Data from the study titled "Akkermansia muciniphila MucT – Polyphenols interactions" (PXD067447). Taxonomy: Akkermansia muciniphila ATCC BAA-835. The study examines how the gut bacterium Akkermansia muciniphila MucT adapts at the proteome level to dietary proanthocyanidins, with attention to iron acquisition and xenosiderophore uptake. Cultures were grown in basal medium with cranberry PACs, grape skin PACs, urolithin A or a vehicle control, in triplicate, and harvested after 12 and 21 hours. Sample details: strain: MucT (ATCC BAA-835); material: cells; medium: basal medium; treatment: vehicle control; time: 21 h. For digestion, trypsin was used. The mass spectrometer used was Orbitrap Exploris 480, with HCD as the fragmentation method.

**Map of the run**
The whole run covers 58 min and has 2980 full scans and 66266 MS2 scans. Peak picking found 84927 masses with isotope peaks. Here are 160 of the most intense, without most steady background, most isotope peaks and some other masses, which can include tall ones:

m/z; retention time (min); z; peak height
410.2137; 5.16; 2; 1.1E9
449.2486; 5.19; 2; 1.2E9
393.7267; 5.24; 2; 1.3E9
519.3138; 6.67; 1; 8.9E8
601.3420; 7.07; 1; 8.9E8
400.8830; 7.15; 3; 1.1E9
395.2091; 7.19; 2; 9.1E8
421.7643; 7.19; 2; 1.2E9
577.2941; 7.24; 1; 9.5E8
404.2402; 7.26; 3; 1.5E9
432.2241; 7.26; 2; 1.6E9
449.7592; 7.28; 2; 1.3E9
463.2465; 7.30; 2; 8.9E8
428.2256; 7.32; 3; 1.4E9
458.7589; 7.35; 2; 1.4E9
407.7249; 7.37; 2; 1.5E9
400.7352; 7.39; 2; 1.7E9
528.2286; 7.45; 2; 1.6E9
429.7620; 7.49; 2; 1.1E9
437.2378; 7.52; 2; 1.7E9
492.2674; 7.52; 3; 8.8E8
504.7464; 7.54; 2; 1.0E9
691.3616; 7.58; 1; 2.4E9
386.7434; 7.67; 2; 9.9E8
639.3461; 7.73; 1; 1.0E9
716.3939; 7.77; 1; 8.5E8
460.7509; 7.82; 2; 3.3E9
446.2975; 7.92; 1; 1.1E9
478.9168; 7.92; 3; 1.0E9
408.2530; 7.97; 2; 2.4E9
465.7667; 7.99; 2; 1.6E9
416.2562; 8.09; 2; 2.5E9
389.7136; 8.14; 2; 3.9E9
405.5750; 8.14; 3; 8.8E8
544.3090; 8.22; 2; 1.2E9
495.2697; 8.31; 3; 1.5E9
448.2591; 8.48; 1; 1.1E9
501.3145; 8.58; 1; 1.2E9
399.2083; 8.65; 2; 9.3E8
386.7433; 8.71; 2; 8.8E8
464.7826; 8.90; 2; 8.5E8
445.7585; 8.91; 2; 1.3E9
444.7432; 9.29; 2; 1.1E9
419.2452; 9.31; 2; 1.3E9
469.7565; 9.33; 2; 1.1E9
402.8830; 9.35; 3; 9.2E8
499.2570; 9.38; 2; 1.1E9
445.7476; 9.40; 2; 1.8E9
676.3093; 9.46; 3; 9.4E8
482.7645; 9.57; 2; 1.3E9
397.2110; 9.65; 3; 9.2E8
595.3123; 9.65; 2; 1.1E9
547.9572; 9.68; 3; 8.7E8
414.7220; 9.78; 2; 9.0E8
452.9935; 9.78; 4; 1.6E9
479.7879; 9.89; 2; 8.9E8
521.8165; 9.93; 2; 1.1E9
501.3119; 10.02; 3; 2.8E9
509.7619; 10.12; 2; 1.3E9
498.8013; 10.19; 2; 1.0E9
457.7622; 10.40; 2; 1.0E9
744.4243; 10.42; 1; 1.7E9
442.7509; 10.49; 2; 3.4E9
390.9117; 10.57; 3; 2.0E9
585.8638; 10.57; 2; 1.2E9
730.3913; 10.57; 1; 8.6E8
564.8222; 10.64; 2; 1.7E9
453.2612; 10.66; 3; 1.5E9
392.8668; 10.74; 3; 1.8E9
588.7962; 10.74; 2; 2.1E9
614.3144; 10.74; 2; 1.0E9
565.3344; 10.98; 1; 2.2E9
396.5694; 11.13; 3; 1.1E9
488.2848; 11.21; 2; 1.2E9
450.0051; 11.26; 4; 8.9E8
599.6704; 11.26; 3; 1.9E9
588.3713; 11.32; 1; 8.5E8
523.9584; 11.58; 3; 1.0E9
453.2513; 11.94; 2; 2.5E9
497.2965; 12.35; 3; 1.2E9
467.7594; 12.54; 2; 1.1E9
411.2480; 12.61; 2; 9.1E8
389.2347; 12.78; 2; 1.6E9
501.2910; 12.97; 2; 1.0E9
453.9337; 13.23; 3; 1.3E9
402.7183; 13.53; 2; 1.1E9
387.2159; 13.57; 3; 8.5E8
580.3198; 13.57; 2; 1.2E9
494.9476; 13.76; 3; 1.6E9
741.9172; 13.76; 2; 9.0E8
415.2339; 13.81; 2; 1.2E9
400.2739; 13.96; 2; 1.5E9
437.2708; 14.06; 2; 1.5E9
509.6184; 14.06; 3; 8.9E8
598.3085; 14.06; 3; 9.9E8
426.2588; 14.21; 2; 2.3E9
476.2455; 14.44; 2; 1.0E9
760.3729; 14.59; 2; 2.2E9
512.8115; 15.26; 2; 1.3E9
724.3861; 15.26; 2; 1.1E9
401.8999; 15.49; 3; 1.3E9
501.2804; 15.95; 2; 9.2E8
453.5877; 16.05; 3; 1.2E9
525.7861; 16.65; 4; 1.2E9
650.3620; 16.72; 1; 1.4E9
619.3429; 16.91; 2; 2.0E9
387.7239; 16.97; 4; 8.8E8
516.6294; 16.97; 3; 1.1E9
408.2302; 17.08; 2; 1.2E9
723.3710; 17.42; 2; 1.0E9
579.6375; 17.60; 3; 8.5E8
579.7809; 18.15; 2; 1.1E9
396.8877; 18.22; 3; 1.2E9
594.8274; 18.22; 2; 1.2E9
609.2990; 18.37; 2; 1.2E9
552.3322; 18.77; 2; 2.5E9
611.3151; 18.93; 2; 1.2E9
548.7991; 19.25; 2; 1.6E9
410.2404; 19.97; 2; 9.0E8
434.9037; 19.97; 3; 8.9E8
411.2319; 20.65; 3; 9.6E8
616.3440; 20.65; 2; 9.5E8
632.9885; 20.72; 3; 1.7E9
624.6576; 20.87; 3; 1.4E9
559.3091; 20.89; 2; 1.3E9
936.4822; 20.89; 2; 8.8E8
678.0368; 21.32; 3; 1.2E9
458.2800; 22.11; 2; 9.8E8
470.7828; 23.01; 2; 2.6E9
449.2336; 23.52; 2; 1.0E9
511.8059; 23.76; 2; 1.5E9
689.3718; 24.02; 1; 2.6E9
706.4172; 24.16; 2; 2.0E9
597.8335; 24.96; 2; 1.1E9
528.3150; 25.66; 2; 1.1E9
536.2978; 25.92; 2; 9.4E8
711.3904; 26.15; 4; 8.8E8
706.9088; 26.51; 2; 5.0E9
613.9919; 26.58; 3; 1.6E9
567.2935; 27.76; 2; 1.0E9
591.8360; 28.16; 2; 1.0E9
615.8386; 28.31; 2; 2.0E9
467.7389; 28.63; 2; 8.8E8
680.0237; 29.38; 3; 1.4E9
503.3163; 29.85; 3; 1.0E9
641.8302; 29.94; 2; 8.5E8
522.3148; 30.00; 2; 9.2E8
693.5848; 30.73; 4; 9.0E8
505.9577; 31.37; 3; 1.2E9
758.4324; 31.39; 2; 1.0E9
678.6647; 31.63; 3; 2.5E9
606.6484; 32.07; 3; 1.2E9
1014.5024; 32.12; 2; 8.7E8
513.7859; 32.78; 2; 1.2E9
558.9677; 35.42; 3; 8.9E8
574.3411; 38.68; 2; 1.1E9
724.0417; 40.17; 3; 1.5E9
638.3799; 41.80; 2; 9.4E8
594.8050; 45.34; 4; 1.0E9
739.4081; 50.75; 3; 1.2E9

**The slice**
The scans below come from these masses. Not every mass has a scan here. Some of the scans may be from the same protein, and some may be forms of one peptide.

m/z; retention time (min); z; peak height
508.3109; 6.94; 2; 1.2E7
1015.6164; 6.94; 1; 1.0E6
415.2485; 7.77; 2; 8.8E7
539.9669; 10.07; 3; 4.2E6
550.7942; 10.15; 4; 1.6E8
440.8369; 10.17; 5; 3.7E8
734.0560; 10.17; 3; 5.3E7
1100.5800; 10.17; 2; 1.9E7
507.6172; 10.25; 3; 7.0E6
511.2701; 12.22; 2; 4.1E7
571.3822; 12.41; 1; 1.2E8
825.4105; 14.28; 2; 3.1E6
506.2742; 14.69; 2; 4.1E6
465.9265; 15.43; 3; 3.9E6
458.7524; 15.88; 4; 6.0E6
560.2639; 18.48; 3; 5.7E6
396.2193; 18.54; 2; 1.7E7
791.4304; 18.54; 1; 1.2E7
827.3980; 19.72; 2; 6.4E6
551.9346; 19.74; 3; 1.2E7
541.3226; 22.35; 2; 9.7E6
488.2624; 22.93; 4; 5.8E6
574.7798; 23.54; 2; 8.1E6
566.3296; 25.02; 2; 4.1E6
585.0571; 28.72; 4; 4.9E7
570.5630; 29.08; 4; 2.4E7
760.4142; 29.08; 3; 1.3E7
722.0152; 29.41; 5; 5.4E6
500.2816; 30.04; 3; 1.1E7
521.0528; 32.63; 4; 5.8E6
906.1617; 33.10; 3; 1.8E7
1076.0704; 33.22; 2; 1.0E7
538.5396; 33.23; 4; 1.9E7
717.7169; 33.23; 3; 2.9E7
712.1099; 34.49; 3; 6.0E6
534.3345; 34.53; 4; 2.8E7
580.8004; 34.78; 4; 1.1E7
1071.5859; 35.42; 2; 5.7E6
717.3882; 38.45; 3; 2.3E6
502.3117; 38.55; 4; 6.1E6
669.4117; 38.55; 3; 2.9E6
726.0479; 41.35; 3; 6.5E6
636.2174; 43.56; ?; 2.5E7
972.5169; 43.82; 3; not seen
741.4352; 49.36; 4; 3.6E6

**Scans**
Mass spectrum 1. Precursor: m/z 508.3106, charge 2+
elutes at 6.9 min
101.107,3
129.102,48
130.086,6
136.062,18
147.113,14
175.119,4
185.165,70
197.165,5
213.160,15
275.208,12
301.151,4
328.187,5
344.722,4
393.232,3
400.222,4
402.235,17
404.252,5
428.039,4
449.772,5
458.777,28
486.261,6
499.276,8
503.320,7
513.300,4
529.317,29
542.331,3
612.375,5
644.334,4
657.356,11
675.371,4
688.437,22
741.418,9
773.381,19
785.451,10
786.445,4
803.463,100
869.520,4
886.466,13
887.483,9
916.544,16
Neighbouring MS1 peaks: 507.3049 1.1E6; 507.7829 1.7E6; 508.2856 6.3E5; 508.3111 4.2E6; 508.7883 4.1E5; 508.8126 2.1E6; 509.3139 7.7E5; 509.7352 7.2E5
Best candidate: VIDGKVEKK
Match probability: 99%
From: Type III restriction protein res subunit (Amuc_1522, B2ULF6)
Peak annotations: 147.113: y1 +K, 275.208: y2 +K, 404.252: y3 +E, 503.320: y4 +V, 688.437: y6 +GK, 344.722: y6^2+, 803.463: y7 +D, 402.235: y7^2+, 916.544: y8 +I, 458.777: y8^2+, 213.160: b2 +VI, 328.187: b3 +D, 513.300: b5 +GK, 612.375: b6 +V, 741.418: b7 +E, 129.102: y1-H2O, 130.086: y1-NH3, 785.451: y7-H2O, 786.445: y7-NH3, 393.232: y7-H2O^2+, 449.772: y8-H2O^2+, 185.165: a2, 301.151: int. DGK, 400.222: int. DGKV, 101.107: Imm-K

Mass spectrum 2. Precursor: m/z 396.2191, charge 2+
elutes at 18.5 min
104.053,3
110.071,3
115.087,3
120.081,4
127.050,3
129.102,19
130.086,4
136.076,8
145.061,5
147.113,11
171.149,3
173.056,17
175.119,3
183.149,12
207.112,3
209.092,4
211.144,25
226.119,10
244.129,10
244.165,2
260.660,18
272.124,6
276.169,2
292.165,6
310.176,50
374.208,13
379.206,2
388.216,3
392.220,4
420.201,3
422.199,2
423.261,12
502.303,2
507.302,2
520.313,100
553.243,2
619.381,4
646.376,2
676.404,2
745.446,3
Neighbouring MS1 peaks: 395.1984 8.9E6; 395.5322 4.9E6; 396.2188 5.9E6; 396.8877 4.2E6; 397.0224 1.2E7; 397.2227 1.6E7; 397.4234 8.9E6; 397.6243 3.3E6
Best candidate: DGVPLYK
Match probability: 99%
From: tRNA pseudouridine synthase B (truB, B2UQ50)
Peak annotations: 147.113: y1 +K, 310.176: y2 +Y, 423.261: y3 +L, 520.313: y4 +P, 260.660: y4^2+, 619.381: y5 +V, 676.404: y6 +G, 173.056: b2 +DG, 272.124: b3 +V, 129.102: y1-H2O, 130.086: y1-NH3, 292.165: y2-H2O, 502.303: y4-H2O, 145.061: a2, 244.129: a3, 183.149: int. PL-CO, 211.144: int. PL, 374.208: int. PLY, 136.076: Imm-Y

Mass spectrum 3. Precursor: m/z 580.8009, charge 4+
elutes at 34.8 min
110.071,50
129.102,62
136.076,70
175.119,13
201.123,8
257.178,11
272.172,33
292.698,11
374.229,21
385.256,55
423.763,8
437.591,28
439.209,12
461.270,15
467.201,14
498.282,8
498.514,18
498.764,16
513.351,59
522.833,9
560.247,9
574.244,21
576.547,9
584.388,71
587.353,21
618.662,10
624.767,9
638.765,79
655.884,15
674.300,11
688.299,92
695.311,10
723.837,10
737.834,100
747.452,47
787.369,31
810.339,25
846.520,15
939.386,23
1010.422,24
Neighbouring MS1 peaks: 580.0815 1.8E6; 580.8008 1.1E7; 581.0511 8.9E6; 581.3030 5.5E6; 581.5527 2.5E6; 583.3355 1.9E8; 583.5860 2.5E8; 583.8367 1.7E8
Best candidate: (pyro)-QFAHDLDEAHEVVVYAKLPR
Match probability: 99%
From: Type III restriction protein res subunit (Amuc_1522, B2ULF6)
Peak annotations: 175.119: y1 +R, 272.172: y2 +P, 385.256: y3 +L, 513.351: y4 +K, 257.178: y4^2+, 584.388: y5 +A, 292.698: y5^2+, 747.452: y6 +Y, 374.229: y6^2+, 846.520: y7 +V, 423.763: y7^2+, 522.833: y9^2+ +VV, 587.353: y10^2+ +E, 655.884: y11^2+ +H, 437.591: y11^3+, 461.270: y12^3+ +A, 618.662: y16^3+, 498.514: y17^4+ +H, 467.201: b4, 695.311: b6 +DL, 810.339: b7 +D, 939.386: b8 +E, 1010.422: b9 +A, 574.244: b10^2+ +H, 638.765: b11^2+ +E, 688.299: b12^2+ +V, 737.834: b13^2+ +V, 787.369: b14^2+ +V, 439.209: a4, 576.547: precursor-NH3^4+, 110.071: Imm-H, 136.076: Imm-Y, 498.764: y17^4+ iso1

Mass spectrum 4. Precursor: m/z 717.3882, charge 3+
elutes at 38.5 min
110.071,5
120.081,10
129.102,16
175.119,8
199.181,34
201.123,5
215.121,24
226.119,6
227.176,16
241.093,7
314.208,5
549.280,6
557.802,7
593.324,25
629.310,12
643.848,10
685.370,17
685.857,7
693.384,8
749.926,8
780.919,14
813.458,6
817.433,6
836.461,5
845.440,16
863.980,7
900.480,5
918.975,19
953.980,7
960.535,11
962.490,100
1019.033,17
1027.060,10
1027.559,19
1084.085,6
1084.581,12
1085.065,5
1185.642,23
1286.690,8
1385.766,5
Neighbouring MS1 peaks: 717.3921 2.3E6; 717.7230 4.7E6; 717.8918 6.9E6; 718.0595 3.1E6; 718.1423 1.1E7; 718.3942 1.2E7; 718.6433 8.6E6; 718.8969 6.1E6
Best candidate: LLSFEEPTRFIFSHSALR
Match probability: 90%
From: Type III restriction protein res subunit (Amuc_1522, B2ULF6)
Peak annotations: 175.119: y1 +R, 817.433: y7, 780.919: y13^2+, 845.440: y14^2+ +E, 918.975: y15^2+ +F, 962.490: y16^2+ +S, 1019.033: y17^2+ +L, 227.176: b2 +LL, 314.208: b3 +S, 953.980: y16-NH3^2+, 199.181: a2, 201.123: int. LS, 110.071: Imm-H, 120.081: Imm-F

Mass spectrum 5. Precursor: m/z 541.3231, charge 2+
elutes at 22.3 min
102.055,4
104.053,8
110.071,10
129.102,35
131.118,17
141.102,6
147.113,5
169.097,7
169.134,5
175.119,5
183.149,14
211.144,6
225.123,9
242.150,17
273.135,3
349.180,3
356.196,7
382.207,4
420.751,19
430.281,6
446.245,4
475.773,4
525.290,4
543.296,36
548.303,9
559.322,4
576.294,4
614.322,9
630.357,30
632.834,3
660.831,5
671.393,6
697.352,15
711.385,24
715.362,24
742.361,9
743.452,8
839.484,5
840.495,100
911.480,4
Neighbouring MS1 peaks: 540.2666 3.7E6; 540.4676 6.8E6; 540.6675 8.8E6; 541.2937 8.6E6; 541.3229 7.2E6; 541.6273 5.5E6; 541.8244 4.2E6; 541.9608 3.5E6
Best candidate: LQPIAEGVVR
Match probability: 99%
From: Type III restriction protein res subunit (Amuc_1522, B2ULF6)
Peak annotations: 175.119: y1 +R, 430.281: y4 +GVV, 559.322: y5 +E, 630.357: y6 +A, 840.495: y8 +PI, 420.751: y8^2+, 242.150: b2 +LQ, 475.773: y9-H2O^2+, 225.123: b2-NH3, 183.149: int. PI-CO, 211.144: int. PI, 102.055: Imm-E
Probably mixed in: KADGLETPVPAPPAMK/3 at m/z 541.29, with 147.113: y1, 446.245: y4, 543.296: y5, 711.385: y7, 715.362: b7, 911.480: b9

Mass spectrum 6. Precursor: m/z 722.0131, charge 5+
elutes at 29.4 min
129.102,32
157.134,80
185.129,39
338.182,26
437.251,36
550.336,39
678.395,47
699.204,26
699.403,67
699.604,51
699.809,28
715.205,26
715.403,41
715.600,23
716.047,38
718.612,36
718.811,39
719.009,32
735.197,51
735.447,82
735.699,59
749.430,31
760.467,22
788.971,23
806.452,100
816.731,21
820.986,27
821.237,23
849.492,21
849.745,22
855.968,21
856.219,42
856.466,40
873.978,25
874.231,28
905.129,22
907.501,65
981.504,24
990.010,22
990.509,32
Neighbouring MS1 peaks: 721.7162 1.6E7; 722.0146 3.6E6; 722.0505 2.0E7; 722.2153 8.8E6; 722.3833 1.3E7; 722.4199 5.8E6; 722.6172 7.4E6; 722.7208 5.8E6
Best candidate: none found
Seems to contain ions of: AIDTLKLEGDEATGAQIVYR/3 at m/z 721.71, with 185.129: b2, 338.182: y2, 437.251: y3, 550.336: y4, 678.395: y5, 749.430: y6, 806.452: y7, 907.501: y8

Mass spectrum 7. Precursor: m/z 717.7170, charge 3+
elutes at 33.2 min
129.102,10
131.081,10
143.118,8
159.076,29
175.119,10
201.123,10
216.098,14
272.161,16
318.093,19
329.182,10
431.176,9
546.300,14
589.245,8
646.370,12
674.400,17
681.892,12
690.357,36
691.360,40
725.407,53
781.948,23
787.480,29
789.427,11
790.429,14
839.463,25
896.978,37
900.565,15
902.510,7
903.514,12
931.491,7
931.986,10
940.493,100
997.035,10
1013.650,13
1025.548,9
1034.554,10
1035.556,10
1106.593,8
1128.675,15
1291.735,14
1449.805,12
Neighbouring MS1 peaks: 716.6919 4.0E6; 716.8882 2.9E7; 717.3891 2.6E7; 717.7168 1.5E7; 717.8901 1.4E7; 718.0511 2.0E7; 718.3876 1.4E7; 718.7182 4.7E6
Best candidate: TGLSDDISAYDLILKNKER
Match probability: 99%
From: Type III restriction protein res subunit (Amuc_1522, B2ULF6)
Peak annotations: 175.119: y1 +R, 546.300: y4 +NKE, 674.400: y5 +K, 787.480: y6 +L, 900.565: y7 +I, 1013.650: y8 +L, 1128.675: y9 +D, 1291.735: y10 +Y, 646.370: y10^2+, 681.892: y11^2+ +A, 1449.805: y12 +S, 725.407: y12^2+, 781.948: y13^2+ +I, 839.463: y14^2+ +D, 896.978: y15^2+ +D, 940.493: y16^2+ +S, 997.035: y17^2+ +L, 1025.548: y18^2+ +G, 159.076: b2 +TG, 272.161: b3 +L, 589.245: b6 +SDD, 931.491: y16-H2O^2+, 931.986: y16-NH3^2+, 131.081: a2, 201.123: int. LS, 318.093: int. SDD, 431.176: int. LSDD
Probably mixed in: TNLAMLVPPASYR/2 at m/z 716.89, with 216.098: b2, 329.182: b3, 690.357: y6, 789.427: y7, 902.510: y8

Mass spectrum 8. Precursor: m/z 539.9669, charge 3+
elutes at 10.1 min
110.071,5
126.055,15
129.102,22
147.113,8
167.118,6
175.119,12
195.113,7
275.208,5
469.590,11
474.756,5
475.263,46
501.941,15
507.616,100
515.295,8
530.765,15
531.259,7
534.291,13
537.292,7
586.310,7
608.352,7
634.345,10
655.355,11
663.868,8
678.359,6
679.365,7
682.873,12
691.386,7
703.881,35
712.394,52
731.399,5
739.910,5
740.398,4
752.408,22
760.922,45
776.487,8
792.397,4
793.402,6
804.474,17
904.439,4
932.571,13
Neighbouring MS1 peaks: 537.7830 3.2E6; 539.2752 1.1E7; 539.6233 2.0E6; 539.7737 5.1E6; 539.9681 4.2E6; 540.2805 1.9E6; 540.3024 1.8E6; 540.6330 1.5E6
Best candidate: PPPPRPPHRPQWR
Match probability: 99%
From: Uncharacterized protein (Amuc_1057, B2UQZ8)
Peak annotations: 175.119: y1 +R, 586.310: y4 +PQW, 537.292: y8^2+, 663.868: y10^2+ +PR, 712.394: y11^2+ +P, 475.263: y11^3+, 760.922: y12^2+ +P, 507.616: y12^3+, 195.113: b2 +PP, 655.355: y10-NH3^2+, 703.881: y11-NH3^2+, 752.408: y12-NH3^2+, 167.118: a2, 534.291: precursor-NH3^3+, 110.071: Imm-H

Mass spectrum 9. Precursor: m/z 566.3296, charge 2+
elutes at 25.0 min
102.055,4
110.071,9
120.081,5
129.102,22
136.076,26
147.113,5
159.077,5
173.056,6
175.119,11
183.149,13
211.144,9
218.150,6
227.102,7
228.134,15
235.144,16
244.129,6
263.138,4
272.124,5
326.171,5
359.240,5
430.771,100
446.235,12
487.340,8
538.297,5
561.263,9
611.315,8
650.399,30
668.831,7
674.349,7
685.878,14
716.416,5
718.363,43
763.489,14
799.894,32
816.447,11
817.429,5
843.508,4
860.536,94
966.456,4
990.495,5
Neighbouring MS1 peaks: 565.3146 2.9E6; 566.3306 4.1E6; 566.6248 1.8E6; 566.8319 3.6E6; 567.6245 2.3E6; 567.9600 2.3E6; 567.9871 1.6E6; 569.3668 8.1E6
Compared with scan 2, this peptide measures about 340.22 Da heavier. Shared peaks include that scan's b2 and b3. Shifted by that mass, divided by the ion's charge: that scan's y1 to 487.340 (y4 here), y2 to 650.399 (y5 here), y3 to 763.489 (y6 here), y4 to 860.536 (y7 here), y4^2+ to 430.771 (y7^2+ here).
Best candidate: DGVPLYKLAR
Match probability: 99%
From: tRNA pseudouridine synthase B (truB, B2UQ50)
Peak annotations: 175.119: y1 +R, 359.240: y3 +LA, 487.340: y4 +K, 650.399: y5 +Y, 763.489: y6 +L, 860.536: y7 +P, 430.771: y7^2+, 173.056: b2 +DG, 272.124: b3 +V, 843.508: y7-NH3, 244.129: a3, 183.149: int. PL-CO, 211.144: int. PL, 136.076: Imm-Y
Probably mixed in: VYVDRVYEIDEAAR/3 at m/z 566.62, with 263.138: b2, 446.235: y4, 561.263: y5, 674.349: y6, 966.456: y8

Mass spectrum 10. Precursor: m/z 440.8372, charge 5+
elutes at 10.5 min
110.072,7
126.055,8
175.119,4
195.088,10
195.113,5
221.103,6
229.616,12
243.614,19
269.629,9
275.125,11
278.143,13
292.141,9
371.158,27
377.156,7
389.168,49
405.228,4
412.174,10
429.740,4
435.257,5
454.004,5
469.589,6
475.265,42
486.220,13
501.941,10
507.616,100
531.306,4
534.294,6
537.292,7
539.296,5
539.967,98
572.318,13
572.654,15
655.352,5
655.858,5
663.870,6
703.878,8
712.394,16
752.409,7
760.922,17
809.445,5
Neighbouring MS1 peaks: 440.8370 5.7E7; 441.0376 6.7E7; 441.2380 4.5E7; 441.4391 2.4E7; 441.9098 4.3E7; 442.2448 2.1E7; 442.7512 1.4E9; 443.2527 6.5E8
Relative to scan 8, this peptide measures about 582.27 Da heavier. The peaks in common include scan 8's y1, y8^2+, y10^2+, y11^2+, y11^3+, y12^2+ and y12^3+.
Best candidate: HHNPPPPPPRPPHRPQWR
Match probability: 99%
From: Uncharacterized protein (Amuc_1057, B2UQZ8)
Peak annotations: 175.119: y1 +R, 537.292: y8^2+, 663.870: y10^2+ +PR, 712.394: y11^2+ +P, 475.265: y11^3+, 760.922: y12^2+ +P, 507.616: y12^3+, 809.445: y13^2+ +P, 539.967: y13^3+, 572.318: y14^3+ +P, 275.125: b2 +HH, 389.168: b3 +N, 195.088: b3^2+, 486.220: b4 +P, 243.614: b4^2+, 292.141: b5^2+ +P, 655.352: y10-NH3^2+, 703.878: y11-NH3^2+, 752.409: y12-NH3^2+, 371.158: b3-H2O, 195.113: int. PP, 110.072: Imm-H, 572.654: y14^3+ iso1, 655.858: y10-NH3^2+ iso1

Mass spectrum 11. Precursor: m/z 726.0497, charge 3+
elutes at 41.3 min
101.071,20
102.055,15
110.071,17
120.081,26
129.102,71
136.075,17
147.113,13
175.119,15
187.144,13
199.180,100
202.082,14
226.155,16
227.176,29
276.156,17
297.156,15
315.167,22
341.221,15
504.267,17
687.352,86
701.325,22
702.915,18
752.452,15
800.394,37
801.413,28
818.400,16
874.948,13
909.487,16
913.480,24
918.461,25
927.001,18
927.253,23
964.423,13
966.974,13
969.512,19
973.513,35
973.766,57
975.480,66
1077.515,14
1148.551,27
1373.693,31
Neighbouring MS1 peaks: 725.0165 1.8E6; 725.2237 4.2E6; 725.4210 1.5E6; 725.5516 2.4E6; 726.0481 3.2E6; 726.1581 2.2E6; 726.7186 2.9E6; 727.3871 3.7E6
Best candidate: LINSIFDPKALDDMVVEEK
Match probability: 99%
From: Type III restriction protein res subunit (Amuc_1522, B2ULF6)
Peak annotations: 147.113: y1 +K, 276.156: y2 +E, 504.267: y4 +VE, 964.423: y8, 1077.515: y9 +L, 1148.551: y10 +A, 1373.693: y12 +PK, 687.352: y12^2+, 818.400: y14^2+ +FD, 874.948: y15^2+ +I, 918.461: y16^2+ +S, 975.480: y17^2+ +N, 227.176: b2 +LI, 341.221: b3 +N, 129.102: y1-H2O, 966.974: y17-NH3^2+, 199.180: a2, 202.082: int. NS, 226.155: int. PK, 297.156: int. INS-H2O, 315.167: int. INS, 102.055: Imm-E, 120.081: Imm-F

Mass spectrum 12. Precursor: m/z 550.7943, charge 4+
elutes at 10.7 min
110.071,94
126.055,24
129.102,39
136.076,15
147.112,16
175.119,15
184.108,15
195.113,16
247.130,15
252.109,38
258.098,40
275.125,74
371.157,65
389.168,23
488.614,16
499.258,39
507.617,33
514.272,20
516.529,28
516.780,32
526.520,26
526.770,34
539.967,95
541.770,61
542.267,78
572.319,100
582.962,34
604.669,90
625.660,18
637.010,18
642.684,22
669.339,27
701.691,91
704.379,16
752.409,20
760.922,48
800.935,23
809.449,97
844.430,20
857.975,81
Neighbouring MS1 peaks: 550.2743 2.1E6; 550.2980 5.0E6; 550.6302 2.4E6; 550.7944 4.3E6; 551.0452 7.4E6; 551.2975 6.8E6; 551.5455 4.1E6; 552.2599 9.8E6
The same neutral mass as scan 10, at another charge and at about the same time. The peaks in common include that scan's b2, b3, y1, y12^2+, y12^3+, y13^2+, y13^3+ and y14^3+.
Best candidate: HHNPPPPPPRPPHRPQWR
Match probability: 90%
From: Uncharacterized protein (Amuc_1057, B2UQZ8)
Peak annotations: 175.119: y1 +R, 760.922: y12^2+, 507.617: y12^3+, 809.449: y13^2+ +P, 539.967: y13^3+, 857.975: y14^2+ +P, 572.319: y14^3+, 604.669: y15^3+ +P, 642.684: y16^3+ +N, 516.529: y17^4+ +H, 275.125: b2 +HH, 389.168: b3 +N, 752.409: y12-NH3^2+, 800.935: y13-NH3^2+, 371.157: b3-H2O, 247.130: a2, 195.113: int. PP, 252.109: int. HN, 110.071: Imm-H, 516.780: y17^4+ iso1

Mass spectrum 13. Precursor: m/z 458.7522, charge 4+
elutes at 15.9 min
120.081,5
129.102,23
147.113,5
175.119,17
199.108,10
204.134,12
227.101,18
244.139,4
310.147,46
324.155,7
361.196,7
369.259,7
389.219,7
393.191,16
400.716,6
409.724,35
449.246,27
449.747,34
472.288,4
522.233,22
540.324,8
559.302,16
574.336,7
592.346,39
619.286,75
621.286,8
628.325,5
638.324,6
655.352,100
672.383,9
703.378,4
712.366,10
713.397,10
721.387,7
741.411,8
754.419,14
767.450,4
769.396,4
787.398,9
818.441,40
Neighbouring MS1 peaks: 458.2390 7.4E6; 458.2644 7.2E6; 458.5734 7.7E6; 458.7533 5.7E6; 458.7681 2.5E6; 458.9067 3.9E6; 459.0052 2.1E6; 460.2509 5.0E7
Best candidate: RISKFDAFKADQHIR
Match probability: 60%
From: DNA topoisomerase (ATP-hydrolyzing) (Amuc_0128, B2ULS8), if the peptide is right
Peak annotations: 175.119: y1 +R, 559.302: y14^3+, 818.441: b7, 409.724: b7^2+, 721.387: y6-H2O, 361.196: y6-H2O^2+, 120.081: Imm-F
Probably mixed in: RIVNGDVPESMR/3 at m/z 458.24, with 369.259: b3, 393.191: y3, 522.233: y4, 540.324: b5, 619.286: y5, 655.352: b6, 754.419: b7

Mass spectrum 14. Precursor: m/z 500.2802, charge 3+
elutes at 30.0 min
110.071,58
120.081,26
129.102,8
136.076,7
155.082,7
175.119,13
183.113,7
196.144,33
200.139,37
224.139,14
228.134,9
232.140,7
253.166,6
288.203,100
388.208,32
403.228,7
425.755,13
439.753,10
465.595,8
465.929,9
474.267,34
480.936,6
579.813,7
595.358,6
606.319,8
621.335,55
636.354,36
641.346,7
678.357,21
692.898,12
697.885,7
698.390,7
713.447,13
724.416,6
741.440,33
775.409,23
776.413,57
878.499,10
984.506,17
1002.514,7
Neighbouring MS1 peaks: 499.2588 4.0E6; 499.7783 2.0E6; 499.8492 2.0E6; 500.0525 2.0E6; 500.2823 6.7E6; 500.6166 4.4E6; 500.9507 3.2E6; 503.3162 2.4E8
Best candidate: NLIRPFHFADLR
Match probability: 99%
From: DNA topoisomerase (ATP-hydrolyzing) (Amuc_0128, B2ULS8)
Peak annotations: 175.119: y1 +R, 288.203: y2 +L, 403.228: y3 +D, 474.267: y4 +A, 621.335: y5 +F, 1002.514: y8 +PFH, 579.813: y9^2+ +R, 636.354: y10^2+ +I, 692.898: y11^2+ +L, 228.134: b2 +NL, 741.440: b6, 878.499: b7 +H, 439.753: b7^2+, 606.319: b10^2+ +FAD, 984.506: y8-H2O, 724.416: b6-NH3, 200.139: a2, 713.447: a6, 110.071: Imm-H, 120.081: Imm-F

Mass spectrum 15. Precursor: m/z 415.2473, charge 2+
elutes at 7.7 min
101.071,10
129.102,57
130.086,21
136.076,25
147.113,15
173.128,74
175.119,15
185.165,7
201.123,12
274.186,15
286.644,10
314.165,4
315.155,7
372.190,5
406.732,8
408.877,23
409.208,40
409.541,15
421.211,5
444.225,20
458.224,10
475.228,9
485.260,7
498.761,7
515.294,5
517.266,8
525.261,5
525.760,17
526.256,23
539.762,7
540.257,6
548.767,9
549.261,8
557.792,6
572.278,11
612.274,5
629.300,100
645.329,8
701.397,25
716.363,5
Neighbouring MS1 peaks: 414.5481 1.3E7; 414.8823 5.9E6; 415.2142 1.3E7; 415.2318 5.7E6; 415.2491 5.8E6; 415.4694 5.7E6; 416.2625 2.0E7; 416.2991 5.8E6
Best candidate: KGQEIVR
Match probability: 90%
From: tRNA pseudouridine synthase B (truB, B2UQ50)
Peak annotations: 175.119: y1 +R, 274.186: y2 +V, 701.397: y6, 406.732: precursor-NH3^2+, 101.071: Imm-Q

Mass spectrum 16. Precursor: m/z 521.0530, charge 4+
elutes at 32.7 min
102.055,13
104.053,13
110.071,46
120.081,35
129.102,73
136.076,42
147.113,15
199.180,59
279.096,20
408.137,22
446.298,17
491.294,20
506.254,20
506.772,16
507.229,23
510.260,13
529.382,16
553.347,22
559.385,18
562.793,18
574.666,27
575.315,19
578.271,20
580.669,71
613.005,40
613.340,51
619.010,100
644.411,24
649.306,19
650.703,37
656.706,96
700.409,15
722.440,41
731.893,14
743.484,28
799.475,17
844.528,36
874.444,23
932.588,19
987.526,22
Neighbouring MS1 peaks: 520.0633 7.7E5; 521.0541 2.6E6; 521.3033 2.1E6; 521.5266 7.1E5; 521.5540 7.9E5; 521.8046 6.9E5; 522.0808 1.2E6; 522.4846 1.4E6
Best candidate: IQDKFFAGKNPLYISVIK
Match probability: 90%
From: DNA topoisomerase (ATP-hydrolyzing) (Amuc_0128, B2ULS8)
Peak annotations: 147.113: y1 +K, 446.298: y4 +SVI, 559.385: y5 +I, 722.440: y6 +Y, 932.588: y8 +PL, 656.706: y17^3+, 575.315: b10^2+, 129.102: y1-H2O, 120.081: Imm-F, 136.076: Imm-Y
Probably mixed in: IIDVRGVAFEHTVDLLRK/4 at m/z 521.05, with 529.382: y4, 644.411: y5, 743.484: y6, 844.528: y7

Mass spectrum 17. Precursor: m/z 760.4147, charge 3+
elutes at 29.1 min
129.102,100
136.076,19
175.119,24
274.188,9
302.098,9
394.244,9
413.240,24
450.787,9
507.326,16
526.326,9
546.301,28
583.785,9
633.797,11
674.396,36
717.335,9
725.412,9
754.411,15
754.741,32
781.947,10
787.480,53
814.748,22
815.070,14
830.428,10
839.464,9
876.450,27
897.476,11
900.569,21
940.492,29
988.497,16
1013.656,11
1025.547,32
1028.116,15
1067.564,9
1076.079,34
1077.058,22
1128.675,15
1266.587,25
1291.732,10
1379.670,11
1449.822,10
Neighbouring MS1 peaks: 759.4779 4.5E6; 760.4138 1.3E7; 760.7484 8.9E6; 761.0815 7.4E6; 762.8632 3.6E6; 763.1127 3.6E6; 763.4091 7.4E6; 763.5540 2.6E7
Against scan 7, the neutral mass is about 128.09 Da heavier. Recurring here: scan 7's y9, y10, y12, y12^2+, y13^2+, y14^2+, y16^2+ and y18^2+.
Best candidate: KTGLSDDISAYDLILKNKER
Match probability: 99%
From: Type III restriction protein res subunit (Amuc_1522, B2ULF6)
Peak annotations: 175.119: y1 +R, 546.301: y4 +NKE, 674.396: y5 +K, 787.480: y6 +L, 394.244: y6^2+, 900.569: y7 +I, 450.787: y7^2+, 1013.656: y8 +L, 507.326: y8^2+, 1128.675: y9 +D, 1291.732: y10 +Y, 1449.822: y12 +SA, 725.412: y12^2+, 781.947: y13^2+ +I, 839.464: y14^2+ +D, 940.492: y16^2+ +SD, 1025.547: y18^2+ +GL, 1076.079: y19^2+ +T, 830.428: b8, 988.497: b10 +SA, 1266.587: b12 +YD, 633.797: b12^2+, 1379.670: b13 +L, 1067.564: y19-NH3^2+, 754.411: precursor-H2O^3+, 754.741: precursor-NH3^3+, 136.076: Imm-Y

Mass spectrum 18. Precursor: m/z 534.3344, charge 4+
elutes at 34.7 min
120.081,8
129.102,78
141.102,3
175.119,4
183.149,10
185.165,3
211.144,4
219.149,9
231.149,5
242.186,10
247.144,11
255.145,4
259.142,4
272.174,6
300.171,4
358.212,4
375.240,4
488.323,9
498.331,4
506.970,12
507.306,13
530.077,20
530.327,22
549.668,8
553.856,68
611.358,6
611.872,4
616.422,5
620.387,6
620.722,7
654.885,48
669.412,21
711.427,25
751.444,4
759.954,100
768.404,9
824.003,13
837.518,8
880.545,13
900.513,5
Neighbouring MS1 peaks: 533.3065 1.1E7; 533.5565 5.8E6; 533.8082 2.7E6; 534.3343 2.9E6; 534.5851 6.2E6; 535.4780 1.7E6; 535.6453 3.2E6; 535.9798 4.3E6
Best candidate: KFVLKPLSDIRPELILPR
Match probability: 99%
From: 2-amino-4-hydroxy-6-hydroxymethyldihydropteridine pyrophosphokinase (Amuc_0256, B2UMF0)
Peak annotations: 175.119: y1 +R, 272.174: y2 +P, 837.518: y7, 553.856: y9^2+ +IR, 654.885: y11^2+ +SD, 711.427: y12^2+ +L, 759.954: y13^2+ +P, 506.970: y13^3+, 824.003: y14^2+ +K, 549.668: y14^3+, 880.545: y15^2+ +L, 620.387: y16^3+ +V, 669.412: y17^3+ +F, 375.240: b3 +KFV, 488.323: b4 +L, 616.422: b5 +K, 255.145: y2-NH3, 751.444: y13-NH3^2+, 259.142: b2-NH3, 358.212: b3-NH3, 530.077: precursor-NH3^4+, 183.149: int. PL-CO, 211.144: int. PL, 219.149: int. FV-CO, 242.186: int. LK, 247.144: int. FV, 120.081: Imm-F, 507.306: y13^3+ iso1, 530.327: precursor-NH3^4+ iso1, 620.722: y16^3+ iso1

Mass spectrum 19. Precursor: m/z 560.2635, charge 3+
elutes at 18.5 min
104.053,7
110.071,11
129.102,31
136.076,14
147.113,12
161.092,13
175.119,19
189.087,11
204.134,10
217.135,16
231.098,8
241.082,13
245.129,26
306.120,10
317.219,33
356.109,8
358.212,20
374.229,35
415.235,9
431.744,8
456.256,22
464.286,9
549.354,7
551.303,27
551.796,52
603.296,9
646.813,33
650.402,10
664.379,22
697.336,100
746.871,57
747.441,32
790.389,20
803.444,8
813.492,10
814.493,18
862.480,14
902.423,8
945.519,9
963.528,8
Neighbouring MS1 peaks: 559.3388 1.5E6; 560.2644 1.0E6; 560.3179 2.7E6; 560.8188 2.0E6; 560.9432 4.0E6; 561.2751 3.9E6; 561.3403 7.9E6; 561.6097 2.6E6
Best candidate: MLEEHFMEHYGKK
Match probability: 60%
From: Type III restriction protein res subunit (Amuc_1522, B2ULF6), if the peptide is right
Peak annotations: 147.113: y1 +K, 245.129: b2 +ML, 129.102: y1-H2O, 217.135: a2, 104.053: Imm-M, 110.071: Imm-H, 136.076: Imm-Y
Probably mixed in: RAIDIAYAAR/2 at m/z 560.32, with 175.119: y1, 456.256: b4, 664.379: y6, 803.444: b7, 945.519: b9, 963.528: y9

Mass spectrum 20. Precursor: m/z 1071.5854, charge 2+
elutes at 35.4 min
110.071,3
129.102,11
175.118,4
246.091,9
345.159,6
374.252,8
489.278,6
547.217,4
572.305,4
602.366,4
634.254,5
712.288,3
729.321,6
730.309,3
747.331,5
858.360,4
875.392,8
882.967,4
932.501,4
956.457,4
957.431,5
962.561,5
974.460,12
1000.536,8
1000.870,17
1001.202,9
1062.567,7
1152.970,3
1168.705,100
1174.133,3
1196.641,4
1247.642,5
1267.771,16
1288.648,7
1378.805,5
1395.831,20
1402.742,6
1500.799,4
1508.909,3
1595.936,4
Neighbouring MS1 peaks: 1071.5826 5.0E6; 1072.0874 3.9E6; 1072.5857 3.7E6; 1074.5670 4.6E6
Best candidate: MNVSDSIQVPSGVLLIDKAR
Match probability: 99%
From: tRNA pseudouridine synthase B (truB, B2UQ50)
Peak annotations: 175.118: y1 +R, 374.252: y3 +KA, 489.278: y4 +D, 602.366: y5 +I, 1168.705: y11, 1267.771: y12 +V, 1395.831: y13 +Q, 1508.909: y14 +I, 1595.936: y15 +S, 246.091: b2 +MN, 345.159: b3 +V, 547.217: b5 +SD, 634.254: b6 +S, 747.331: b7 +I, 875.392: b8 +Q, 974.460: b9 +V, 1378.805: y13-NH3, 729.321: b7-H2O, 730.309: b7-NH3, 858.360: b8-NH3, 956.457: b9-H2O, 957.431: b9-NH3, 1062.567: precursor-H2O^2+

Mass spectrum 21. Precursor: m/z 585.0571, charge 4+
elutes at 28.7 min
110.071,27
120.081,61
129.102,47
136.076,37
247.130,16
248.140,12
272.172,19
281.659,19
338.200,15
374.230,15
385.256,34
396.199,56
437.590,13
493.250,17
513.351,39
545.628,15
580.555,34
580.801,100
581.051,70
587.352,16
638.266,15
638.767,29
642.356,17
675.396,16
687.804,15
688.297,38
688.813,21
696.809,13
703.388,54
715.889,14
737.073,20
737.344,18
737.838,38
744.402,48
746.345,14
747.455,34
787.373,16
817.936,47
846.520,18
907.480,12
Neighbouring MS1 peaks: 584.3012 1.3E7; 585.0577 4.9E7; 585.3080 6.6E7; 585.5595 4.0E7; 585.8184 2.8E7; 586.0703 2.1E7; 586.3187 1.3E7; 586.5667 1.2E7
Against scan 3, this peptide measures about 17.02 Da heavier. Shared peaks include scan 3's y2, y3, y4, y6, y6^2+, y7, y10^2+ and y11^3+. Moved by the same mass, divided by the ion's charge: that scan's b12^2+ to 696.809, b13^2+ to 746.345.
Best candidate: QFAHDLDEAHEVVVYAKLPR
Match probability: 90%
From: Type III restriction protein res subunit (Amuc_1522, B2ULF6)
Peak annotations: 272.172: y2 +PR, 385.256: y3 +L, 513.351: y4 +K, 747.455: y6 +YA, 374.230: y6^2+, 846.520: y7 +V, 587.352: y10^2+ +EVV, 437.590: y11^3+ +H, 696.809: b12^2+, 746.345: b13^2+ +V, 638.767: b11-NH3^2+, 687.804: b12-H2O^2+, 688.297: b12-NH3^2+, 737.344: b13-H2O^2+, 737.838: b13-NH3^2+, 787.373: b14-NH3^2+, 248.140: a2, 580.555: precursor-H2O^4+, 580.801: precursor-NH3^4+, 110.071: Imm-H, 120.081: Imm-F, 136.076: Imm-Y, 581.051: precursor-NH3^4+ iso1

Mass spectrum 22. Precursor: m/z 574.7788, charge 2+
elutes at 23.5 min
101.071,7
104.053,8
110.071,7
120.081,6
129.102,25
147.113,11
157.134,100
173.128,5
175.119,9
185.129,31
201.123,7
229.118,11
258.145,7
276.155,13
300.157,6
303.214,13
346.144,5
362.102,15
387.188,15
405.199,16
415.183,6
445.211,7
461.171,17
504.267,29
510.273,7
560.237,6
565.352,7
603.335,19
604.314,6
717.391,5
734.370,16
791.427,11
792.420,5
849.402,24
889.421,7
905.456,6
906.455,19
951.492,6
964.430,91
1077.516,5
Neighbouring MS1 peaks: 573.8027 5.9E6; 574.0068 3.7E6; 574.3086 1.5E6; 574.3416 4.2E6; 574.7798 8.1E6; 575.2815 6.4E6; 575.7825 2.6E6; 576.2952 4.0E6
Relative to scan 11, this peptide measures about 1027.58 Da lighter. Recurring here: that scan's y1, y2, y4, y8 and y9.
Best candidate: ALDDMVVEEK
Match probability: 99%
From: Type III restriction protein res subunit (Amuc_1522, B2ULF6)
Peak annotations: 147.113: y1 +K, 276.155: y2 +E, 405.199: y3 +E, 504.267: y4 +V, 603.335: y5 +V, 734.370: y6 +M, 849.402: y7 +D, 964.430: y8 +D, 1077.516: y9 +L, 185.129: b2 +AL, 300.157: b3 +D, 415.183: b4 +D, 129.102: y1-H2O, 258.145: y2-H2O, 387.188: y3-H2O, 157.134: a2, 201.123: int. LD-CO, 229.118: int. LD, 346.144: int. DMV, 362.102: int. DDM, 445.211: int. DMVV, 461.171: int. DDMV, 104.053: Imm-M

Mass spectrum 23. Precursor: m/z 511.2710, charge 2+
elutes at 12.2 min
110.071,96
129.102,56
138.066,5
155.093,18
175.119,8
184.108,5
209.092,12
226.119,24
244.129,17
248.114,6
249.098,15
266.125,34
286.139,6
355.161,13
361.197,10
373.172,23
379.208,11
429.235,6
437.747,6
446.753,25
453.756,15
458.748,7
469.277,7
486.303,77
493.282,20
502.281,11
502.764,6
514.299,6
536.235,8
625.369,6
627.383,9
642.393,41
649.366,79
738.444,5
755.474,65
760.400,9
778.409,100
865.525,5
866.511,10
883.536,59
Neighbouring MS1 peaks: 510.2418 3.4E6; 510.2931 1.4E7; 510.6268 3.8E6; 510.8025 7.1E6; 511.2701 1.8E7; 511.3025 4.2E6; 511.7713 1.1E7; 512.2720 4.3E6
Best candidate: DKEYPLTR
Match probability: 99%
From: DNA topoisomerase (ATP-hydrolyzing) (Amuc_0128, B2ULS8)
Peak annotations: 175.119: y1 +R, 486.303: y4 +PLT, 649.366: y5 +Y, 778.409: y6 +E, 453.756: y7^2+ +K, 244.129: b2 +DK, 373.172: b3 +E, 536.235: b4 +Y, 469.277: y4-NH3, 760.400: y6-H2O, 226.119: b2-H2O, 355.161: b3-H2O

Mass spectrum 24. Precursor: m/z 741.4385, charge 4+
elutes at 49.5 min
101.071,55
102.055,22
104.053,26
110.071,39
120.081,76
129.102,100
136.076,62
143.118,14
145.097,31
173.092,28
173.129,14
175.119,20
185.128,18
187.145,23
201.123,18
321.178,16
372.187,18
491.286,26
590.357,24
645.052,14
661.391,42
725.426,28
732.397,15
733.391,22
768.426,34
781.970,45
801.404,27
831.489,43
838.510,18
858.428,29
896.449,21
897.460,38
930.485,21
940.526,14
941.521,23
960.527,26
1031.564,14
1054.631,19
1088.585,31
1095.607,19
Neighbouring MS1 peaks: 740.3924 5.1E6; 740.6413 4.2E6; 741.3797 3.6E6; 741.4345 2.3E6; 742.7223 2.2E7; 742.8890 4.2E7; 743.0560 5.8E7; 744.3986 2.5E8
Best candidate: NKEPVSLPVKFPLLLAQGAEGIAVGLSSK
Match probability: 90%
From: DNA topoisomerase (ATP-hydrolyzing) (Amuc_0128, B2ULS8)
Peak annotations: 321.178: y3 +SSK, 491.286: y5 +GL, 590.357: y6 +V, 661.391: y7 +A, 831.489: y9 +GI, 960.527: y10 +E, 1031.564: y11 +A, 1088.585: y12 +G, 372.187: b3 +NKE, 768.426: b7, 725.426: b13^2+, 781.970: b14^2+ +L, 838.510: b15^2+ +L, 129.102: y1-H2O, 101.071: Imm-Q, 102.055: Imm-E, 120.081: Imm-F

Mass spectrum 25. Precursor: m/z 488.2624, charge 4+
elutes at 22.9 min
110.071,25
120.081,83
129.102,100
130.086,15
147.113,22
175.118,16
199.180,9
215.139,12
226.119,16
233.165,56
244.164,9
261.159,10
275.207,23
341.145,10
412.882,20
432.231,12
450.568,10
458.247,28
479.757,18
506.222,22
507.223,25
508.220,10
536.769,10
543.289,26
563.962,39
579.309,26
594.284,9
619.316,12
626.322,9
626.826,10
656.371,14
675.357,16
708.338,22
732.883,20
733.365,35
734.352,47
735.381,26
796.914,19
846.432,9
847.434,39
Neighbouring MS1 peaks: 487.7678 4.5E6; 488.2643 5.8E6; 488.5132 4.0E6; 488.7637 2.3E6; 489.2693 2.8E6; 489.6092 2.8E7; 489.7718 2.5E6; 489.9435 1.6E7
Best candidate: FLPQDVHRGYFSIDKK
Match probability: 90%
From: Type III restriction protein res subunit (Amuc_1522, B2ULF6)
Peak annotations: 147.113: y1 +K, 275.207: y2 +K, 732.883: y12^2+, 796.914: y13^2+ +Q, 563.962: y14^3+ +P, 261.159: b2 +FL, 129.102: y1-H2O, 130.086: y1-NH3, 233.165: a2, 341.145: int. PQD, 110.071: Imm-H, 120.081: Imm-F

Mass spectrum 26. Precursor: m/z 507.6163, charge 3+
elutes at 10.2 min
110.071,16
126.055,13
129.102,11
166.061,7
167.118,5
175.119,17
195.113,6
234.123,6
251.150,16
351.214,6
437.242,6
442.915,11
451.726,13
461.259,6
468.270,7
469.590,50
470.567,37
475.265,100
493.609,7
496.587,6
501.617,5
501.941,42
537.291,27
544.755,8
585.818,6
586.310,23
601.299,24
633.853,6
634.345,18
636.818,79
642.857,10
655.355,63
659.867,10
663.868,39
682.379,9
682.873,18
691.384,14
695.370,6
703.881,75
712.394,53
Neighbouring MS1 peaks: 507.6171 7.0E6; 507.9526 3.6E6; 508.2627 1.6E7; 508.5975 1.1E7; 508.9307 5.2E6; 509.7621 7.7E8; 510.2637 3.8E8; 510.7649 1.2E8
Against scan 8, this peptide measures about 97.05 Da lighter. The peaks in common include scan 8's b2, y1, y4, y8^2+, y10^2+, y11^2+ and y11^3+.
Best candidate: PPPRPPHRPQWR
Match probability: 80%
From: Uncharacterized protein (Amuc_1057, B2UQZ8), if the peptide is right
Peak annotations: 175.119: y1 +R, 586.310: y4 +PQW, 537.291: y8^2+, 663.868: y10^2+ +PR, 442.915: y10^3+, 712.394: y11^2+ +P, 475.265: y11^3+, 195.113: b2 +PP, 468.270: b8^2+, 655.355: y10-NH3^2+, 703.881: y11-NH3^2+, 167.118: a2, 501.617: precursor-H2O^3+, 501.941: precursor-NH3^3+, 351.214: int. PPR, 682.379: int. PPRPPH, 110.071: Imm-H

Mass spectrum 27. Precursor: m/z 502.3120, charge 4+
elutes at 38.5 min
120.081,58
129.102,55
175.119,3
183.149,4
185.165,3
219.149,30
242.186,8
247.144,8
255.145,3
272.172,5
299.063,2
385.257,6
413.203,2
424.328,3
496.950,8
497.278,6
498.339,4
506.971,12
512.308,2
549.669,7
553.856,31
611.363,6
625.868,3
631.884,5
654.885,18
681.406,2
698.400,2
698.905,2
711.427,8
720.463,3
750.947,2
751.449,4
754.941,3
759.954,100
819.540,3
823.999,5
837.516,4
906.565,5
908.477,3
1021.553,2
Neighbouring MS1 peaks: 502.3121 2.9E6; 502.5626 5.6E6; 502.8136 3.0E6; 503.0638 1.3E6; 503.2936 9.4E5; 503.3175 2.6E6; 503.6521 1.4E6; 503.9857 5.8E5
Against scan 18, the neutral mass is about 128.09 Da lighter. Shared peaks include that scan's y7, y9^2+, y11^2+, y12^2+, y13^2+, y13^3+, y14^2+ and y14^3+. Moved by the same mass: that scan's b3 to 247.144 (b2 here).
Best candidate: FVLKPLSDIRPELILPR
Match probability: 99%
From: 2-amino-4-hydroxy-6-hydroxymethyldihydropteridine pyrophosphokinase (Amuc_0256, B2UMF0)
Peak annotations: 175.119: y1 +R, 272.172: y2 +P, 385.257: y3 +L, 498.339: y4 +I, 837.516: y7 +PEL, 553.856: y9^2+ +IR, 611.363: y10^2+ +D, 654.885: y11^2+ +S, 711.427: y12^2+ +L, 759.954: y13^2+ +P, 506.971: y13^3+, 823.999: y14^2+ +K, 549.669: y14^3+, 247.144: b2 +FV, 698.400: b12^2+, 754.941: b13^2+ +L, 255.145: y2-NH3, 750.947: y13-H2O^2+, 219.149: a2, 242.186: int. LK, 413.203: int. PLSD, 120.081: Imm-F, 698.905: b12^2+ iso1

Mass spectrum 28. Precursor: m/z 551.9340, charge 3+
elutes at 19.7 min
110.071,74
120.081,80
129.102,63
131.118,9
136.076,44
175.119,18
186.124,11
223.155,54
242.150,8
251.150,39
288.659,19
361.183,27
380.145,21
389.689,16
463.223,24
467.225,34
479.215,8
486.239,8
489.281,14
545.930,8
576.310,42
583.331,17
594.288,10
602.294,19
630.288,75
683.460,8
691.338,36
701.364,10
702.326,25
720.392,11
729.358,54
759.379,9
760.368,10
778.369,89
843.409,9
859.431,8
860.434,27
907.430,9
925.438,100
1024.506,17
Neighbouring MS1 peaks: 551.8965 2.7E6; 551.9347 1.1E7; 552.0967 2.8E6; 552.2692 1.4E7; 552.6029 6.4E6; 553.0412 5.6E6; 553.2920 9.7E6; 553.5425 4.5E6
Best candidate: HITDYVFSDSKGER
Match probability: 99%
From: Type III restriction protein res subunit (Amuc_1522, B2ULF6)
Peak annotations: 175.119: y1 +R, 361.183: y3 +GE, 489.281: y4 +K, 576.310: y5 +S, 288.659: y5^2+, 691.338: y6 +D, 778.369: y7 +S, 389.689: y7^2+, 925.438: y8 +F, 463.223: y8^2+, 1024.506: y9 +V, 594.288: y10^2+ +Y, 702.326: y12^2+ +TD, 251.150: b2 +HI, 467.225: b4 +TD, 630.288: b5 +Y, 729.358: b6 +V, 907.430: y8-H2O, 223.155: a2, 602.294: a5, 701.364: a6, 545.930: precursor-H2O^3+, 186.124: int. KG, 380.145: int. TDY, 479.215: int. TDYV, 110.071: Imm-H, 120.081: Imm-F, 136.076: Imm-Y

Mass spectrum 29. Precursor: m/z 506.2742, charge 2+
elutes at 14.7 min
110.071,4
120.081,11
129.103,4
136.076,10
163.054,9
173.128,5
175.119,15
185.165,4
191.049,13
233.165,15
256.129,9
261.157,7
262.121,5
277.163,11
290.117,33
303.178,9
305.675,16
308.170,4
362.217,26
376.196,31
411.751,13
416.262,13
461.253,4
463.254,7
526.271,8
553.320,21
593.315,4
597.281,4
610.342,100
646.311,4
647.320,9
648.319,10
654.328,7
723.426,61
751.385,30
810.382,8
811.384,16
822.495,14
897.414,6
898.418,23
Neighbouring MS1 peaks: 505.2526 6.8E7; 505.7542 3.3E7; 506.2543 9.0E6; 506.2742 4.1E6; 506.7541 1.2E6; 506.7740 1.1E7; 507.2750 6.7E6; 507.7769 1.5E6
Best candidate: FLPQDVHR
Match probability: 99%
From: Type III restriction protein res subunit (Amuc_1522, B2ULF6)
Peak annotations: 175.119: y1 +R, 526.271: y4 +DVH, 654.328: y5 +Q, 751.385: y6 +P, 376.196: y6^2+, 261.157: b2 +FL, 233.165: a2, 110.071: Imm-H, 120.081: Imm-F

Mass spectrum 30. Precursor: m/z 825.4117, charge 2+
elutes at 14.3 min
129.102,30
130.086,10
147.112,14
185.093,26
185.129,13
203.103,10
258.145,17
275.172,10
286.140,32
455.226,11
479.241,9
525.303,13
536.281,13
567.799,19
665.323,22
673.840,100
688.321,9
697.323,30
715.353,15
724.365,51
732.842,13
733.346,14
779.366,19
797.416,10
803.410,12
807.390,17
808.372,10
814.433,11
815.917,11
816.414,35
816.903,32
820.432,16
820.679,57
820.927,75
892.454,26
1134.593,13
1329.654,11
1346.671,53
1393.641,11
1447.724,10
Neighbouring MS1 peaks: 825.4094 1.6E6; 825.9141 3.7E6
Best candidate: TTTPDNKLNENFQK
Match probability: 99%
From: Type III restriction protein res subunit (Amuc_1522, B2ULF6)
Peak annotations: 147.112: y1 +K, 275.172: y2 +Q, 536.281: y4 +NF, 665.323: y5 +E, 779.366: y6 +N, 892.454: y7 +L, 1134.593: y9 +NK, 567.799: y9^2+, 1346.671: y11 +PD, 673.840: y11^2+, 1447.724: y12 +T, 724.365: y12^2+, 203.103: b2 +TT, 688.321: b12^2+, 129.102: y1-H2O, 130.086: y1-NH3, 258.145: y2-NH3, 1329.654: y11-NH3, 715.353: y12-H2O^2+, 185.093: b2-H2O, 286.140: b3-H2O, 816.414: precursor-H2O^2+, 816.903: precursor-NH3^2+, 455.226: int. PDNK

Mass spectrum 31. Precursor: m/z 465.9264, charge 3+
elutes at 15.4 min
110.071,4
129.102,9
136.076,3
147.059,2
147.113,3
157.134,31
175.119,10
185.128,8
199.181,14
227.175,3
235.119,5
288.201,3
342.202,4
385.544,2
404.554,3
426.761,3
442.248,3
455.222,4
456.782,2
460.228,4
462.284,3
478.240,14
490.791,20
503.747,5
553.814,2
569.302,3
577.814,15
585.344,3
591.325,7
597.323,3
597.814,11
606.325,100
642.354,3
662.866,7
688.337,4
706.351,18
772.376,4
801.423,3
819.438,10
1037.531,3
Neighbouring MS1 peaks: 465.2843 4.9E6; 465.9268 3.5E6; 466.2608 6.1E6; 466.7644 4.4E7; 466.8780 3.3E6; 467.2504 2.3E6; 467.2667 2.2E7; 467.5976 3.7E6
Best candidate: ALGC(pam)GAHLSALRR
Match probability: 90%
From: tRNA pseudouridine synthase B (truB, B2UQ50)
Peak annotations: 175.119: y1 +R, 426.761: y7^2+, 462.284: y8^2+ +A, 490.791: y9^2+ +G, 577.814: y10^2+ +C(pam), 385.544: y10^3+, 606.325: y11^2+ +G, 404.554: y11^3+, 662.866: y12^2+ +L, 442.248: y12^3+, 185.128: b2 +AL, 585.344: y5-NH3, 569.302: y10-NH3^2+, 597.323: y11-H2O^2+, 597.814: y11-NH3^2+, 157.134: a2, 110.071: Imm-H

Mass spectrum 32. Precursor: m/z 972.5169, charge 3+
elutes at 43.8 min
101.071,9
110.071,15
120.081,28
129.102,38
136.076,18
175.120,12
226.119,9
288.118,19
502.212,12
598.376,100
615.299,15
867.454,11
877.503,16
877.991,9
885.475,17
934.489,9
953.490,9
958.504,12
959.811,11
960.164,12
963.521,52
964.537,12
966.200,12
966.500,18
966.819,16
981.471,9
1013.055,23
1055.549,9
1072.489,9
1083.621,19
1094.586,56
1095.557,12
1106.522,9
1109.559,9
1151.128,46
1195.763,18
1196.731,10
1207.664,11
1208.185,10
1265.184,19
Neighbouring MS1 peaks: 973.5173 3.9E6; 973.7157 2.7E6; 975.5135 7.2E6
Best candidate: TADVDIIYVGDMVVNDPPRLILPHPR
Match probability: 90%
From: 2-amino-4-hydroxy-6-hydroxymethyldihydropteridine pyrophosphokinase (Amuc_0256, B2UMF0)
Peak annotations: 175.120: y1 +R, 598.376: y10^2+, 877.503: y15^2+, 963.521: y17^2+ +GD, 1013.055: y18^2+ +V, 1094.586: y19^2+ +Y, 1151.128: y20^2+ +I, 1207.664: y21^2+ +I, 1265.184: y22^2+ +D, 288.118: b3 +TAD, 502.212: b5 +VD, 615.299: b6 +I, 966.500: precursor-H2O^3+, 110.071: Imm-H, 136.076: Imm-Y

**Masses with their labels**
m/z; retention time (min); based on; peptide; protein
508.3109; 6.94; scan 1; VIDGKVEKK; Type III restriction protein res subunit (B2ULF6)
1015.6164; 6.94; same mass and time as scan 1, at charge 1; VIDGKVEKK; Type III restriction protein res subunit (B2ULF6)
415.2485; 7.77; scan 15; KGQEIVR; truB
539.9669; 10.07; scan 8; PPPPRPPHRPQWR; Uncharacterized protein (B2UQZ8)
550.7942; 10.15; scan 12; HHNPPPPPPRPPHRPQWR; Uncharacterized protein (B2UQZ8)
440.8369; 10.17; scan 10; HHNPPPPPPRPPHRPQWR; Uncharacterized protein (B2UQZ8)
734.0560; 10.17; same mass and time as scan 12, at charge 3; HHNPPPPPPRPPHRPQWR; Uncharacterized protein (B2UQZ8)
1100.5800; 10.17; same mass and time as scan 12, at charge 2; HHNPPPPPPRPPHRPQWR; Uncharacterized protein (B2UQZ8)
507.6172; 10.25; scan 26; PPPRPPHRPQWR (uncertain); Uncharacterized protein (B2UQZ8), if the peptide is right
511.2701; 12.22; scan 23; DKEYPLTR; DNA topoisomerase (ATP-hydrolyzing) (B2ULS8)
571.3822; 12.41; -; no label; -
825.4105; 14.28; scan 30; TTTPDNKLNENFQK; Type III restriction protein res subunit (B2ULF6)
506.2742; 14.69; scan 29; FLPQDVHR; Type III restriction protein res subunit (B2ULF6)
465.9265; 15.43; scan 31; ALGC(pam)GAHLSALRR; truB
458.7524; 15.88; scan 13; RISKFDAFKADQHIR (uncertain); DNA topoisomerase (ATP-hydrolyzing) (B2ULS8), if the peptide is right
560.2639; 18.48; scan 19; MLEEHFMEHYGKK (uncertain); Type III restriction protein res subunit (B2ULF6), if the peptide is right
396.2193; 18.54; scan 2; DGVPLYK; truB
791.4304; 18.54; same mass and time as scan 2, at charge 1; DGVPLYK; truB
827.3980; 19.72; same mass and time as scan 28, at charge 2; HITDYVFSDSKGER; Type III restriction protein res subunit (B2ULF6)
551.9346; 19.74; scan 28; HITDYVFSDSKGER; Type III restriction protein res subunit (B2ULF6)
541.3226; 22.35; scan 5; LQPIAEGVVR; Type III restriction protein res subunit (B2ULF6)
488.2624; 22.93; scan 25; FLPQDVHRGYFSIDKK; Type III restriction protein res subunit (B2ULF6)
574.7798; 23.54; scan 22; ALDDMVVEEK; Type III restriction protein res subunit (B2ULF6)
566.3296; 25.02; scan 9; DGVPLYKLAR; truB
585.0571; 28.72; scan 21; QFAHDLDEAHEVVVYAKLPR; Type III restriction protein res subunit (B2ULF6)
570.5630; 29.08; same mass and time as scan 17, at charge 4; KTGLSDDISAYDLILKNKER; Type III restriction protein res subunit (B2ULF6)
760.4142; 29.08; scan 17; KTGLSDDISAYDLILKNKER; Type III restriction protein res subunit (B2ULF6)
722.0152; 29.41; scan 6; no label; -
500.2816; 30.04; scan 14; NLIRPFHFADLR; DNA topoisomerase (ATP-hydrolyzing) (B2ULS8)
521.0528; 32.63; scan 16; IQDKFFAGKNPLYISVIK; DNA topoisomerase (ATP-hydrolyzing) (B2ULS8)
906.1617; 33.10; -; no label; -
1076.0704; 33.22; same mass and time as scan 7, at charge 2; TGLSDDISAYDLILKNKER; Type III restriction protein res subunit (B2ULF6)
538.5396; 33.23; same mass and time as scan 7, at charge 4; TGLSDDISAYDLILKNKER; Type III restriction protein res subunit (B2ULF6)
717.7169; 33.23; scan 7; TGLSDDISAYDLILKNKER; Type III restriction protein res subunit (B2ULF6)
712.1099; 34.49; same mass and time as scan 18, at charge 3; KFVLKPLSDIRPELILPR; 2-amino-4-hydroxy-6-hydroxymethyldihydropteridine pyrophosphokinase (B2UMF0)
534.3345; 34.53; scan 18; KFVLKPLSDIRPELILPR; 2-amino-4-hydroxy-6-hydroxymethyldihydropteridine pyrophosphokinase (B2UMF0)
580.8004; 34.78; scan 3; (pyro)-QFAHDLDEAHEVVVYAKLPR; Type III restriction protein res subunit (B2ULF6)
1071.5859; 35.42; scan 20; MNVSDSIQVPSGVLLIDKAR; truB
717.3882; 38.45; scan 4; LLSFEEPTRFIFSHSALR; Type III restriction protein res subunit (B2ULF6)
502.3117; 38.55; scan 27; FVLKPLSDIRPELILPR; 2-amino-4-hydroxy-6-hydroxymethyldihydropteridine pyrophosphokinase (B2UMF0)
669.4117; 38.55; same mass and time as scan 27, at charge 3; FVLKPLSDIRPELILPR; 2-amino-4-hydroxy-6-hydroxymethyldihydropteridine pyrophosphokinase (B2UMF0)
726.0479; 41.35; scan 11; LINSIFDPKALDDMVVEEK; Type III restriction protein res subunit (B2ULF6)
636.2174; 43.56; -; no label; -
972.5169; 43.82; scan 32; TADVDIIYVGDMVVNDPPRLILPHPR; 2-amino-4-hydroxy-6-hydroxymethyldihydropteridine pyrophosphokinase (B2UMF0)
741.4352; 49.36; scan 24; NKEPVSLPVKFPLLLAQGAEGIAVGLSSK; DNA topoisomerase (ATP-hydrolyzing) (B2ULS8)

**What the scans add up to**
- Scans 1, 3, 4, 5, 7, 11, 17, 21, 22, 25, 28, 29 and 30: 12 peptides of Type III restriction protein res subunit (Amuc_1522, B2ULF6). These scans cover residues 467-482, 486-531, 681-723 and 892-925 of its 1008 residues. Scan 19 may belong here too.
- Scans 2, 9, 15, 20 and 31: 5 peptides of tRNA pseudouridine synthase B (truB, B2UQ50). These scans cover residues 1-20, 132-148 and 190-202 of its 244 residues.
- Scans 8, 10 and 12: 2 peptides of Uncharacterized protein (Amuc_1057, B2UQZ8). These scans cover residues 72-89 of its 90 residues. Scan 26 may belong here too.
- Scans 14, 16, 23 and 24: 4 peptides of DNA topoisomerase (ATP-hydrolyzing) (Amuc_0128, B2ULS8). These scans cover residues 129-157, 511-528, 560-567 and 603-614 of its 697 residues. Scan 13 may belong here too.
- Scans 18, 27 and 32: 3 peptides of 2-amino-4-hydroxy-6-hydroxymethyldihydropteridine pyrophosphokinase (Amuc_0256, B2UMF0). These scans cover residues 96-121 and 126-143 of its 169 residues.